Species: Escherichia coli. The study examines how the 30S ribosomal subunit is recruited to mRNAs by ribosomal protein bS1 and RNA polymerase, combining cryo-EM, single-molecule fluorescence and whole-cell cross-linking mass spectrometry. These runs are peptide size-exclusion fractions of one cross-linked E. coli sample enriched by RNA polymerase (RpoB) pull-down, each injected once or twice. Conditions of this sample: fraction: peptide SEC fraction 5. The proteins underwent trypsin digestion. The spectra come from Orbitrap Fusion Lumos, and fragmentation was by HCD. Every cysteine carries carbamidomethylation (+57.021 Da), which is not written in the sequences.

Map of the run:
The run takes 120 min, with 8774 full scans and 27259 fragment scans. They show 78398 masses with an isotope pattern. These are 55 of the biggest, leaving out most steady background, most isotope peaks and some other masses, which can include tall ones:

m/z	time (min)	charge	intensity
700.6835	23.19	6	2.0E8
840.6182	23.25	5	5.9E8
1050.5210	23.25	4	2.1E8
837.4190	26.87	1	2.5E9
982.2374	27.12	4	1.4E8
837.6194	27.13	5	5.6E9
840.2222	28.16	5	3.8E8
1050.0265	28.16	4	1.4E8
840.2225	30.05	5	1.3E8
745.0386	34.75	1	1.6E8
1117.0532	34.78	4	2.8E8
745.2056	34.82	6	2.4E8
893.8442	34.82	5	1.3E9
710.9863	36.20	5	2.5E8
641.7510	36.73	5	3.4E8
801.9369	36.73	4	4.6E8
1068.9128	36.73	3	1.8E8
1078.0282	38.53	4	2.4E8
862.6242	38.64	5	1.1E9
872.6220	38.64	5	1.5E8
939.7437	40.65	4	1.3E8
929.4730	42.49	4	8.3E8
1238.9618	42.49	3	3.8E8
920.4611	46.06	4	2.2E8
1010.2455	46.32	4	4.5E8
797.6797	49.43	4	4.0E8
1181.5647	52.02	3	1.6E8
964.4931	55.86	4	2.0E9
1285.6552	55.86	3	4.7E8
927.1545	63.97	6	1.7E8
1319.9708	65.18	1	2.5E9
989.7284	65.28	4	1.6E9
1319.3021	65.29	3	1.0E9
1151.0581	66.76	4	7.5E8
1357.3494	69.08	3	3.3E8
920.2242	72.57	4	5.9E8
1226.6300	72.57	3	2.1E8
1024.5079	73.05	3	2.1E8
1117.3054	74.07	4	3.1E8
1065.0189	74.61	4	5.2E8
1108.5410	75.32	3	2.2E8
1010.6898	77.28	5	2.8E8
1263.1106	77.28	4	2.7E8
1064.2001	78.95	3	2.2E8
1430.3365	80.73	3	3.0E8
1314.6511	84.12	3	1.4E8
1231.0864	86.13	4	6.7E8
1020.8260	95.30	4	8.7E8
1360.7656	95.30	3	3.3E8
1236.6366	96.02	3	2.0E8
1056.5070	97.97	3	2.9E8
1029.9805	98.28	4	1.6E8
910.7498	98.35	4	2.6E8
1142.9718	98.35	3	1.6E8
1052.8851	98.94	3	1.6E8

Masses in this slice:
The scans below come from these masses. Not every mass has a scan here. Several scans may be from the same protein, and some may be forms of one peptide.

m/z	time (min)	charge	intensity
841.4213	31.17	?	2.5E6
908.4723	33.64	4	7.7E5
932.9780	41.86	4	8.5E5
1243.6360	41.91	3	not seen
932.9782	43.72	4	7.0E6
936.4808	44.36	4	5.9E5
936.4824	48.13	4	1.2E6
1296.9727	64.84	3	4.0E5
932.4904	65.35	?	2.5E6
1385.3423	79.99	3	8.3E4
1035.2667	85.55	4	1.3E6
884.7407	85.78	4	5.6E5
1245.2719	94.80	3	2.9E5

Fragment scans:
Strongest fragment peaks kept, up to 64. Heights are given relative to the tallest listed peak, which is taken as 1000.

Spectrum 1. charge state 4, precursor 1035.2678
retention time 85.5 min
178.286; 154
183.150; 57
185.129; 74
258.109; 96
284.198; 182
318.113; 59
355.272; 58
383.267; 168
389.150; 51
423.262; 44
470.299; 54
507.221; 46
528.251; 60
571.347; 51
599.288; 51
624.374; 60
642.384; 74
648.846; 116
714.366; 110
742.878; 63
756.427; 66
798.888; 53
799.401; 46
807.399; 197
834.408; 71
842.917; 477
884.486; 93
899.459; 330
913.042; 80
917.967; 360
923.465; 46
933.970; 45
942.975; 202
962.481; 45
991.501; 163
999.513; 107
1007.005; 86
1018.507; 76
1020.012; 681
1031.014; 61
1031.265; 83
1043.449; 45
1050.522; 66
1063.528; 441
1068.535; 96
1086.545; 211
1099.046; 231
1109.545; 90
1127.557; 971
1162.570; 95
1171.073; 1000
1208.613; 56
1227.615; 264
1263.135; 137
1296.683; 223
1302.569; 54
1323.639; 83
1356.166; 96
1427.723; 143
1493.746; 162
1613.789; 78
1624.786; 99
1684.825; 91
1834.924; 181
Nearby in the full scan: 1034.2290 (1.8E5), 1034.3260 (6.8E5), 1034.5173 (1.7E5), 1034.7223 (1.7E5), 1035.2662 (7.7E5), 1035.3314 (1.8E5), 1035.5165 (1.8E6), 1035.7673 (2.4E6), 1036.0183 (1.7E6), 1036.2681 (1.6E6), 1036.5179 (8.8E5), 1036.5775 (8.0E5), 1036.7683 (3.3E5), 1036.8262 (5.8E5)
Assignments: 1171.073 = y21^2+ | 1127.557 = y20^2+ | 1020.012 = y17^2+ | 1063.528 = y18^2+ | 917.967 = y15^2+ | 1227.615 = y22^2+ | 1099.046 = y19^2+ | 1296.683 = b13 | 1086.545 = b11 | 284.198 = b3 | 1834.924 = y15 | 383.267 = b4 | 991.501 = y16^2+ | 1493.746 = y12 | 1427.723 = b14 | 1263.135 = y23^2+ | 999.513 = b10 | 1624.786 = y13 | 258.109 = internal GEA | 1356.166 = y25^2+ | 1068.535 = b11-H2O | 1162.570 = y21-NH3^2+ | 884.486 = b9 | 1684.825 = b17 | 1109.545 = y8 | 1031.265 = prec-NH3^4+ M+1 | 1323.639 = y10 | 1613.789 = b16 | 642.384 = b7 | 185.129 = b2 | 756.427 = b8 | 1031.014 = prec-NH3^4+ | 624.374 = b7-H2O | 528.251 = internal PLMGE | 318.113 = internal MGE | 355.272 = a4 | 1208.613 = y9 | 470.299 = b5 | 571.347 = b6 | 389.150 = internal MGEA | 599.288 = internal PLMGEA | 923.465 = y7 | 423.262 = y3
Plausible peptides:
1. LAVVSTANQDSPLMGEAISGASGFPIMGLDVWEHAYYLK, probability 99%

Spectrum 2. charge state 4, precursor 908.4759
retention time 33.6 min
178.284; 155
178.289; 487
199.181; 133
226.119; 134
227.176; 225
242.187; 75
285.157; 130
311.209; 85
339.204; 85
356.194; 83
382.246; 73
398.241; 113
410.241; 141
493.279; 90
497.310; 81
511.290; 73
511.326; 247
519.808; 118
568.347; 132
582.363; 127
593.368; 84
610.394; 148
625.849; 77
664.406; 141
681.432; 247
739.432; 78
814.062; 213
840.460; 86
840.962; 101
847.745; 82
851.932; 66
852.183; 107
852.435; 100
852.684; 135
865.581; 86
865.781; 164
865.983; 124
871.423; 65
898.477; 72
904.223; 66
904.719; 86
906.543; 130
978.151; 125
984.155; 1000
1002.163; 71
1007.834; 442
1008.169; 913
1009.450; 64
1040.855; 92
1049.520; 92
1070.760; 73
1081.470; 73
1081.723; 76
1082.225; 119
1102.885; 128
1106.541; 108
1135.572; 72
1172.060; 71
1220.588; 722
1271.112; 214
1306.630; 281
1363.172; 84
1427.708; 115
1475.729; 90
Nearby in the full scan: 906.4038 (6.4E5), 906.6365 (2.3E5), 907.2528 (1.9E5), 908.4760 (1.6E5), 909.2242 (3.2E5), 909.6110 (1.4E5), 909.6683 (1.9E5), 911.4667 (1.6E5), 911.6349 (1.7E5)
Assignments: 984.155 = y28^3+ | 1008.169 = y29^3+ M+1 | 1220.588 = y22^2+ | 1007.834 = y29^3+ | 1306.630 = y24^2+ | 681.432 = b7 | 511.326 = b5 | 227.176 = b2 | 1271.112 = y23^2+ | 814.062 = y22^3+ | 610.394 = b6 | 664.406 = b7-NH3 | 410.241 = internal PGAIA | 852.684 = y33^4+ M+3 | 226.119 = internal APG | 199.181 = a2 | 906.543 = b10 | 285.157 = internal VNA | 519.808 = y9^2+ | 398.241 = internal LVNA | 1106.541 = y20^2+ | 852.183 = y33^4+ M+1 | 840.962 = y15^2+ M+1 | 852.435 = y33^4+ M+2 | 1040.855 = y30^3+ | 1049.520 = y19^2+ | 1475.729 = y28^2+ | 840.460 = y15^2+ | 339.204 = internal AVAP | 593.368 = b6-NH3 | 1363.172 = y25^2+ | 356.194 = internal NAVA | 847.745 = y23^3+ | 739.432 = y13^2+ | 625.849 = y11^2+ | 511.290 = y9-NH3^2+ | 1135.572 = y33^3+ | 1172.060 = y21^2+ | 851.932 = y33^4+ | 904.223 = prec-NH3^4+ | 871.423 = y24^3+
Plausible peptides:
1. ILVNAVAPGAIATPMNGMDDSDVKPDAEPSIPLRR, probability 90%

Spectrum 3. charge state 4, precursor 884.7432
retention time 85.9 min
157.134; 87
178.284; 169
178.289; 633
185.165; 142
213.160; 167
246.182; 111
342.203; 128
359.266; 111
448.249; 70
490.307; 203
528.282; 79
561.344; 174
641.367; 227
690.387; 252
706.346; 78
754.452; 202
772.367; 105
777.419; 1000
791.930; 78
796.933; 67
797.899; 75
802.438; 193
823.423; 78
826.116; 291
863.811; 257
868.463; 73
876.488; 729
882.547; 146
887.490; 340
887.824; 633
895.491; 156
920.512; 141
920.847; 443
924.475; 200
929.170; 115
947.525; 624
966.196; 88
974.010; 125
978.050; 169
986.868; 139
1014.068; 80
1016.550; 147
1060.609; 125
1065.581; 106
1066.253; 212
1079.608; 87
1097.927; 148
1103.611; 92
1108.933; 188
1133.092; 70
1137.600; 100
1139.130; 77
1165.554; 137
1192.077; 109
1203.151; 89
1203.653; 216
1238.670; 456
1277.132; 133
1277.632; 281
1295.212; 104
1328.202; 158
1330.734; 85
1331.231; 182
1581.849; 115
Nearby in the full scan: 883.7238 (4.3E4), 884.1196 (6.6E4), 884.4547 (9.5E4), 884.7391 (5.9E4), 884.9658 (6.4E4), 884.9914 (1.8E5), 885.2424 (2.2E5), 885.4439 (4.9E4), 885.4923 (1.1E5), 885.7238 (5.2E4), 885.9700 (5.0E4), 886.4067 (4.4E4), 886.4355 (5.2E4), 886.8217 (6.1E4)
Assignments: 777.419 = y7 | 876.488 = y8 | 887.824 = b25^3+ M+1 | 947.525 = y9 | 1238.670 = b23^2+ | 920.847 = b26^3+ M+1 | 887.490 = b25^3+ | 826.116 = b23^3+ | 863.811 = b24^3+ | 690.387 = y6 | 641.367 = b5 | 1203.653 = b22^2+ M+1 | 490.307 = y4 | 754.452 = b6 | 802.438 = b22^3+ | 1331.231 = b25^2+ M+1 | 561.344 = y5 | 978.050 = y19^2+ | 213.160 = b2 | 882.547 = b7 | 185.165 = a2 | 920.512 = b26^3+ | 342.203 = b3 | 1060.609 = y10 | 1581.849 = b14 | 246.182 = y2 | 359.266 = y3 | 1065.581 = y30^3+ | 1295.212 = b24^2+ | 1203.151 = b22^2+ | 1330.734 = b25^2+ | 528.282 = b4
Plausible peptides:
1. IVEWLLKPGNLSCAPAIKDVAEALAVSEAMIVK, probability 99%

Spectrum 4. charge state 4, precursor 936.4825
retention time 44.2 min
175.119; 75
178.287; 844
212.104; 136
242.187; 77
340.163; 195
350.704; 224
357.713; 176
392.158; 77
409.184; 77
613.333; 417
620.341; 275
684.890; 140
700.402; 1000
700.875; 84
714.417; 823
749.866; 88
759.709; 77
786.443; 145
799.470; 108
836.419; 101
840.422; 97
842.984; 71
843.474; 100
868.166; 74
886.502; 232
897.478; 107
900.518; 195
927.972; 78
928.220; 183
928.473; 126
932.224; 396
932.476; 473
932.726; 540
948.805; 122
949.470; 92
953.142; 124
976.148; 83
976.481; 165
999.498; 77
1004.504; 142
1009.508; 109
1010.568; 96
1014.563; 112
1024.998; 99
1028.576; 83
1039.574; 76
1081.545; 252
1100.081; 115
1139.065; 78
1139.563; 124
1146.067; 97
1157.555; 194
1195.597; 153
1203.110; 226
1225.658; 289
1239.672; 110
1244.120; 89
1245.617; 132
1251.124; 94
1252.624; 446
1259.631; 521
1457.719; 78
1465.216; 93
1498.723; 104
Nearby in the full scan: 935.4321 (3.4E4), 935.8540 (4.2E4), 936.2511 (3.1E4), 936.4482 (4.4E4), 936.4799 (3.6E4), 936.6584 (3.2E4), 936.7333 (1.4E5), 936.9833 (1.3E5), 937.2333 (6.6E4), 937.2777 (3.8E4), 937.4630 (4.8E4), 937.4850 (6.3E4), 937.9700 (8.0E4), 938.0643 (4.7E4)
Assignments: none made
Plausible peptides: unidentified

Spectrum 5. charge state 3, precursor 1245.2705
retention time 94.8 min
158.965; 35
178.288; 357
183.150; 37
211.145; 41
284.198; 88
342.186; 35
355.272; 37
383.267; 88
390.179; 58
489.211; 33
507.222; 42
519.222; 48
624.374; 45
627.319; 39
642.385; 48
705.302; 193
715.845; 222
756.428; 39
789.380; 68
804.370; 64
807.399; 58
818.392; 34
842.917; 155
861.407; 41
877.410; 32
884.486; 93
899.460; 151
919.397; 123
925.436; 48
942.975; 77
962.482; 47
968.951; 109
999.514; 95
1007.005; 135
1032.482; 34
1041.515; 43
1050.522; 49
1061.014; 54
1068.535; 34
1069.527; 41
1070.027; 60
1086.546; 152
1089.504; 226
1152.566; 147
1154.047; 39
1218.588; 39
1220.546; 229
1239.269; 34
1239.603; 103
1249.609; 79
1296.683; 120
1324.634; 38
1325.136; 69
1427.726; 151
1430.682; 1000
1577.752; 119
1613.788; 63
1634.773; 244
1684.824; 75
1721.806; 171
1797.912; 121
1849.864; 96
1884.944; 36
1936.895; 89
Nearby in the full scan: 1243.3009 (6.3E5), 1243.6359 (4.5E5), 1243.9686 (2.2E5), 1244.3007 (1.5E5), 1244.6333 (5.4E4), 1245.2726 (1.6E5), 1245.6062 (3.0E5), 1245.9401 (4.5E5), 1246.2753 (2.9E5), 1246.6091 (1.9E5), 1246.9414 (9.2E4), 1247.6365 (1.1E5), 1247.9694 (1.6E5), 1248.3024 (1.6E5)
Against scan 1, this peptide measures about 404.25 Da lighter. Shared peaks include scan 1's b8, b9, b10, b11, b13, b14, b16 and b17. Moved by the same mass: scan 1's y7 to 519.222 (y4 here), y8 to 705.302 (y5 here), y9 to 804.370 (y6 here), y10 to 919.397 (y7 here), y12 to 1089.504 (y9 here).
Assignments: 1430.682 = y12 | 1634.773 = y14 | 1220.546 = y10 | 1089.504 = y9 | 715.845 = y12^2+ | 705.302 = y5 | 1721.806 = y15 | 1086.546 = b11 | 1427.726 = b14 | 919.397 = y7 | 1797.912 = b18 | 1296.683 = b13 | 1577.752 = y13 | 968.951 = y18^2+ | 1239.603 = prec-NH3^3+ | 1849.864 = y17 | 999.514 = b10 | 884.486 = b9 | 1936.895 = y18 | 383.267 = b4 | 284.198 = b3 | 1684.824 = b17 | 1325.136 = y25^2+ M+1 | 789.380 = y13^2+ | 804.370 = y6 | 1613.788 = b16 | 390.179 = y3 | 1061.014 = y20^2+ | 925.436 = y17^2+ | 642.385 = b7 | 519.222 = y4 | 624.374 = b7-H2O | 861.407 = y15^2+ | 1069.527 = b11-NH3 | 211.145 = internal PL | 1154.047 = y22^2+ | 627.319 = internal PIMGLD | 756.428 = b8 | 1324.634 = y25^2+ | 355.272 = a4 | 183.150 = internal PL-CO | 1884.944 = b19 | 342.186 = internal PLM | 1239.269 = prec-H2O^3+ | 1068.535 = b11-H2O | 1032.482 = y8
Plausible peptides:
1. LAVVSTANQDSPLMGEAISGASGFPIMGLDVWEHAY, probability 99%

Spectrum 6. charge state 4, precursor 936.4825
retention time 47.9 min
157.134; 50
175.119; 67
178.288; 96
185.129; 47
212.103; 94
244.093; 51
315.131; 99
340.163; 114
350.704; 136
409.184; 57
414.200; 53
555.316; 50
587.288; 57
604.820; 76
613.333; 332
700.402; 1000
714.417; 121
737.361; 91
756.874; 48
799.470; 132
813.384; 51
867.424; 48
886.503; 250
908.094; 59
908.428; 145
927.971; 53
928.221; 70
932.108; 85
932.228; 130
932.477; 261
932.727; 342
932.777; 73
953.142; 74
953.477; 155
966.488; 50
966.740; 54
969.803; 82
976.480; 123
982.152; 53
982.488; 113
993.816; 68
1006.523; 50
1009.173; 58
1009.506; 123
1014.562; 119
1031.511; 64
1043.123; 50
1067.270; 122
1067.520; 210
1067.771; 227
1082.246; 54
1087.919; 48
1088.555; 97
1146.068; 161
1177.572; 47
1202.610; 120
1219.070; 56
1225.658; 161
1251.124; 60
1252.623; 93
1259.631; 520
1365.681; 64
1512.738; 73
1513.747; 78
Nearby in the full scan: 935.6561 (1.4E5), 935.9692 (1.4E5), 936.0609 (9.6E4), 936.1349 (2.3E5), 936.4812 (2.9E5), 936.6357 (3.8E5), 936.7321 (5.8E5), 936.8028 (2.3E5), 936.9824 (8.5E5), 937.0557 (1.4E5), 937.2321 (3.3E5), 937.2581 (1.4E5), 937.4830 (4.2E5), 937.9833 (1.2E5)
Assignments: none made
Plausible peptides: unassigned

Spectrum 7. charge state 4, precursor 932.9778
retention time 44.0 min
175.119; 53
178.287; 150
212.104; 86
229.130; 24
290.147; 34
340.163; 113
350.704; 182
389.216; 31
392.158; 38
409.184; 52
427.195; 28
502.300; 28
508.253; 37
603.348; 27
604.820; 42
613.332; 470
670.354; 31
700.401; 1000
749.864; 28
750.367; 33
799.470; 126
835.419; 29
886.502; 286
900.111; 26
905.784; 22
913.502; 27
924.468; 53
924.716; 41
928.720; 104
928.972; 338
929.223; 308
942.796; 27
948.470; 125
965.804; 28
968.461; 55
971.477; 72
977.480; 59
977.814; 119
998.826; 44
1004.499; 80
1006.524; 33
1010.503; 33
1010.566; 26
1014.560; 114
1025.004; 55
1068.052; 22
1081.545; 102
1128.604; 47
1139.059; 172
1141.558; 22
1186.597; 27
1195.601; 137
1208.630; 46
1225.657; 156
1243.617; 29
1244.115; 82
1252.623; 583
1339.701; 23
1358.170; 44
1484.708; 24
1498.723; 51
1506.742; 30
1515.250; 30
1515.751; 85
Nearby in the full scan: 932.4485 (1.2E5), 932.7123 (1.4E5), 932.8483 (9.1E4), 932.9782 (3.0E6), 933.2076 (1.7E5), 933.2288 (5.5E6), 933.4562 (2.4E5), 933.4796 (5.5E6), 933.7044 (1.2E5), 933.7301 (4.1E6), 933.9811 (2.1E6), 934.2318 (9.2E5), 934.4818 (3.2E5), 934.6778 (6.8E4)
Assignments: 700.401 = y6 | 1252.623 = b22^2+ | 613.332 = y11^2+ | 928.972 = prec-NH3^4+ M+1 | 929.223 = prec-NH3^4+ M+2 | 886.502 = y8 | 350.704 = y6^2+ | 1139.059 = b20^2+ | 1225.657 = y11 | 1195.601 = b21^2+ | 799.470 = y7 | 948.470 = b25^3+ | 977.814 = b26^3+ M+1 | 1014.560 = y9 | 340.163 = internal PNQ | 928.720 = prec-NH3^4+ | 1081.545 = b19^2+ | 212.104 = internal NP | 1515.751 = b27^2+ M+1 | 1244.115 = b22-NH3^2+ | 977.480 = b26^3+ | 1025.004 = b18^2+ | 968.461 = b17^2+ | 175.119 = y1 | 1498.723 = b13 | 1128.604 = y10 | 1208.630 = y11-NH3 | 1358.170 = b24^2+ | 604.820 = y11-NH3^2+ | 290.147 = y2 | 1010.503 = b27^3+ | 750.367 = b13^2+ M+1 | 389.216 = y3 | 670.354 = y12^2+ | 1506.742 = b27-NH3^2+ | 1515.250 = b27^2+ | 1243.617 = b22-H2O^2+ | 835.419 = b22^3+ | 749.864 = b13^2+ | 502.300 = y4 | 427.195 = internal PNQS | 1186.597 = b21-H2O^2+ | 603.348 = y5 | 1339.701 = y12 | 1141.558 = b10 | 905.784 = b24^3+
Plausible peptides:
1. GVSFE[Methyl]IEHVEKDNPPQDLIDLNPNQSVPTLVDR, probability 30%
2. GVSFEIE[Methyl]HVEKDNPPQDLIDLNPNQSVPTLVDR, probability 30%
3. GVSFEIEHVE[Methyl]KDNPPQDLIDLNPNQSVPTLVDR, probability 25%
4. anything else, probability 15%

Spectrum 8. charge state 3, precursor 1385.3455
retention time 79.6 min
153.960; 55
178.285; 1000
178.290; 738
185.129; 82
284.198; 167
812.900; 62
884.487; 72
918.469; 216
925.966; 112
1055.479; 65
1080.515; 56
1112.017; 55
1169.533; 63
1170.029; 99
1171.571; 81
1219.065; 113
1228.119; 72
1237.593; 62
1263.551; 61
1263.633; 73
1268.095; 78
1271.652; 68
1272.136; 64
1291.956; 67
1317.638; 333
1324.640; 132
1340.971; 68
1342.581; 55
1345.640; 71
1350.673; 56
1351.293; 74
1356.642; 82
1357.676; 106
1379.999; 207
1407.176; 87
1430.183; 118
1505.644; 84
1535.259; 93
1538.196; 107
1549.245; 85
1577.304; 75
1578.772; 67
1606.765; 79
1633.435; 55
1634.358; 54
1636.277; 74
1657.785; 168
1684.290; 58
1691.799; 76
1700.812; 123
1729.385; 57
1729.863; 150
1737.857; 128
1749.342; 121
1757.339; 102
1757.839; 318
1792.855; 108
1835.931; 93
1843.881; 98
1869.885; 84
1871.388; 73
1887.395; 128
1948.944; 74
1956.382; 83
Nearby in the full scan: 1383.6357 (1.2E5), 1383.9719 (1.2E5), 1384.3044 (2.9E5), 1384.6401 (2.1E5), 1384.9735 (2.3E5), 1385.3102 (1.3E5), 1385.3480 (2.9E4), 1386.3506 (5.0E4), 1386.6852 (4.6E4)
Assignments: 284.198 = b3 | 1737.857 = y14 | 1700.812 = b17 | 1749.342 = b34^2+ | 185.129 = b2 | 1606.765 = y13-H2O | 884.487 = b9 | 812.900 = y13^2+
Plausible peptides:
1. LAVVSTANQDSPLM[Oxidation]GEAISGASGFPIMGLDVWEHAYYLK, probability 35%
2. LAVVSTANQDSPLMGEAISGASGFPIM[Oxidation]GLDVWEHAYYLK, probability 20%
3. anything else, probability 45%

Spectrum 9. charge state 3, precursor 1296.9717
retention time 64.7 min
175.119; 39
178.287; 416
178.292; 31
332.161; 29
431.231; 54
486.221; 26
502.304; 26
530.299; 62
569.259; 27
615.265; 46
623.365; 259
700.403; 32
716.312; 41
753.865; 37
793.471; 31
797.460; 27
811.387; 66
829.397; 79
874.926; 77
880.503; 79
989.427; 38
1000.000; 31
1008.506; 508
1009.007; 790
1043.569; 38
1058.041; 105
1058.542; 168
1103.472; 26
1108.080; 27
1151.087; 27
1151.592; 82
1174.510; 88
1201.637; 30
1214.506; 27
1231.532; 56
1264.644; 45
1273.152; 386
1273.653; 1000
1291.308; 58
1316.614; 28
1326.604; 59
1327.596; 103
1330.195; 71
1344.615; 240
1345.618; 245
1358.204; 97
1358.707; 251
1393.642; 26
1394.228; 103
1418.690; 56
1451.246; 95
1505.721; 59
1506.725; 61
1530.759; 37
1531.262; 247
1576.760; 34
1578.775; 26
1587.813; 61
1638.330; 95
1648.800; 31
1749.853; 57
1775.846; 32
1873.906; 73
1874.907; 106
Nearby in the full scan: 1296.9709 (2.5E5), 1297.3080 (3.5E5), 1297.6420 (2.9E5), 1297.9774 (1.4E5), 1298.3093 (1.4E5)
Assignments: 1273.653 = y25^2+ M+1 | 1009.007 = y20^2+ M+1 | 1008.506 = y20^2+ | 1273.152 = y25^2+ | 623.365 = y5 | 1358.707 = y27^2+ M+1 | 1345.618 = b13 M+1 | 1344.615 = b13 | 1058.542 = y21^2+ M+1 | 1874.907 = b18 M+1 | 1058.041 = y21^2+ | 1327.596 = b13-NH3 | 1358.204 = y27^2+ | 1174.510 = b11 | 829.397 = b8 | 880.503 = y8 | 874.926 = y17^2+ | 1873.906 = b18 | 811.387 = b8-H2O | 530.299 = internal PFSVV | 1506.725 = y14 M+1 | 1326.604 = b13-H2O | 1505.721 = y14 | 1291.308 = prec-NH3^3+ | 1231.532 = b12 | 1418.690 = y13 | 431.231 = internal PFSV | 615.265 = b6 | 1264.644 = y25-NH3^2+ | 716.312 = b7 | 175.119 = y1 | 1043.569 = y9 | 989.427 = b9 | 1530.759 = y30^2+ | 1576.760 = y15 | 1000.000 = y20-NH3^2+ | 793.471 = y7 | 1201.637 = y11 | 332.161 = internal PFS | 1316.614 = a13 | 1214.506 = b12-NH3 | 1151.087 = y23^2+ | 1103.472 = b10 | 486.221 = b5
Plausible peptides:
1. GGEELETLCNAGIPFSVVPGITAASGCSAYSGIPLTHR, probability 99%

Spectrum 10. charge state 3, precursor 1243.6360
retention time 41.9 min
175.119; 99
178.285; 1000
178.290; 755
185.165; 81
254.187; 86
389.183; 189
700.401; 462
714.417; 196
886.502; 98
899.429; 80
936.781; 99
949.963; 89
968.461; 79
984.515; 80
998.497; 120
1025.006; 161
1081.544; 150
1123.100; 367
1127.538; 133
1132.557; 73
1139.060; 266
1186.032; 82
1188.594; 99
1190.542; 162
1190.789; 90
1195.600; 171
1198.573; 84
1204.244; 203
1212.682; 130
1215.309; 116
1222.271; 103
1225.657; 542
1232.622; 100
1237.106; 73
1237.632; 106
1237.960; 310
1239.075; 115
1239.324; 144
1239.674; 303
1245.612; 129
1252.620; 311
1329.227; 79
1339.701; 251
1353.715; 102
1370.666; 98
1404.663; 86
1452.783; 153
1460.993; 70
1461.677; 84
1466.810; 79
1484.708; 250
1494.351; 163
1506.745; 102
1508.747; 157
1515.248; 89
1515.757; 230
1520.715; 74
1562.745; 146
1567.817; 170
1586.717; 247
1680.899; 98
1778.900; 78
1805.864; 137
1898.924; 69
Assignments: none made
Plausible peptides: no reliable match

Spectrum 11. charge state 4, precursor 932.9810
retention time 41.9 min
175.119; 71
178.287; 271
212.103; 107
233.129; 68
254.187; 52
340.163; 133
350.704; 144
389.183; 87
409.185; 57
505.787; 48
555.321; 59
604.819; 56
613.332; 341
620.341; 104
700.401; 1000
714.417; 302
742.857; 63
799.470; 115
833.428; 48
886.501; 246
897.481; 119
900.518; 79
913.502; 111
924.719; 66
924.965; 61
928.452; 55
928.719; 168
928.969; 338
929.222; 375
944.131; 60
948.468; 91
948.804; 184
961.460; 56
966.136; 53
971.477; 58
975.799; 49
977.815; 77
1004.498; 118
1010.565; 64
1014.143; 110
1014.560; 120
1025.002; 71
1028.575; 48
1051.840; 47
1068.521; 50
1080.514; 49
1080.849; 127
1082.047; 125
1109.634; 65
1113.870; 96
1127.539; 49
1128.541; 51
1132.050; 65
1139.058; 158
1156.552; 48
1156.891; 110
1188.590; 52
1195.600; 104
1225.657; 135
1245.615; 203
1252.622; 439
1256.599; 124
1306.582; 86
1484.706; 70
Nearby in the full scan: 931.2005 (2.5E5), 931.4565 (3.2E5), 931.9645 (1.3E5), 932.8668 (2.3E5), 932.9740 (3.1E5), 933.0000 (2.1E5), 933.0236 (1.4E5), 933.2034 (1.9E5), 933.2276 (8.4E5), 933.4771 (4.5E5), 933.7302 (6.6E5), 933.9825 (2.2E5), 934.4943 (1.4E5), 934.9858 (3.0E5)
Assignments: none made
Plausible peptides: unidentified

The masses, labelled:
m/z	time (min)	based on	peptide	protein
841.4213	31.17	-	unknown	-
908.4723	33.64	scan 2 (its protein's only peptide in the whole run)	ILVNAVAPGAIATPMNGMDDSDVKPDAEPSIPLRR	yohF (rests on one peptide)
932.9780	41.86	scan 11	unknown	-
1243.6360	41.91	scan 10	unknown	-
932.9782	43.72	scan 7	GVSFE[Methyl]IEHVEKDNPPQDLIDLNPNQSVPTLVDR (site uncertain)	sspA
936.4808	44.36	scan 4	unknown	-
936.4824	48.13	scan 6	unknown	-
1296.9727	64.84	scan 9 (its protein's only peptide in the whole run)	GGEELETLCNAGIPFSVVPGITAASGCSAYSGIPLTHR	cysG (rests on one peptide)
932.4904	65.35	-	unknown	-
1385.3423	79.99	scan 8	LAVVSTANQDSPLM[Oxidation]GEAISGASGFPIMGLDVWEHAYYLK (only a guess)	sodA, if the peptide is right
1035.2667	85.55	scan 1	LAVVSTANQDSPLMGEAISGASGFPIMGLDVWEHAYYLK	sodA
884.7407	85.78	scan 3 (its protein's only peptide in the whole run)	IVEWLLKPGNLSCAPAIKDVAEALAVSEAMIVK	rpiR (rests on one peptide)
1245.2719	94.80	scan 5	LAVVSTANQDSPLMGEAISGASGFPIMGLDVWEHAY	sodA

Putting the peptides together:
- Scans 1 and 5: 2 peptides of Superoxide dismutase [Mn] (sodA, P00448). These scans cover residues 139-177 of its 206 residues. Scan 8 may belong here too.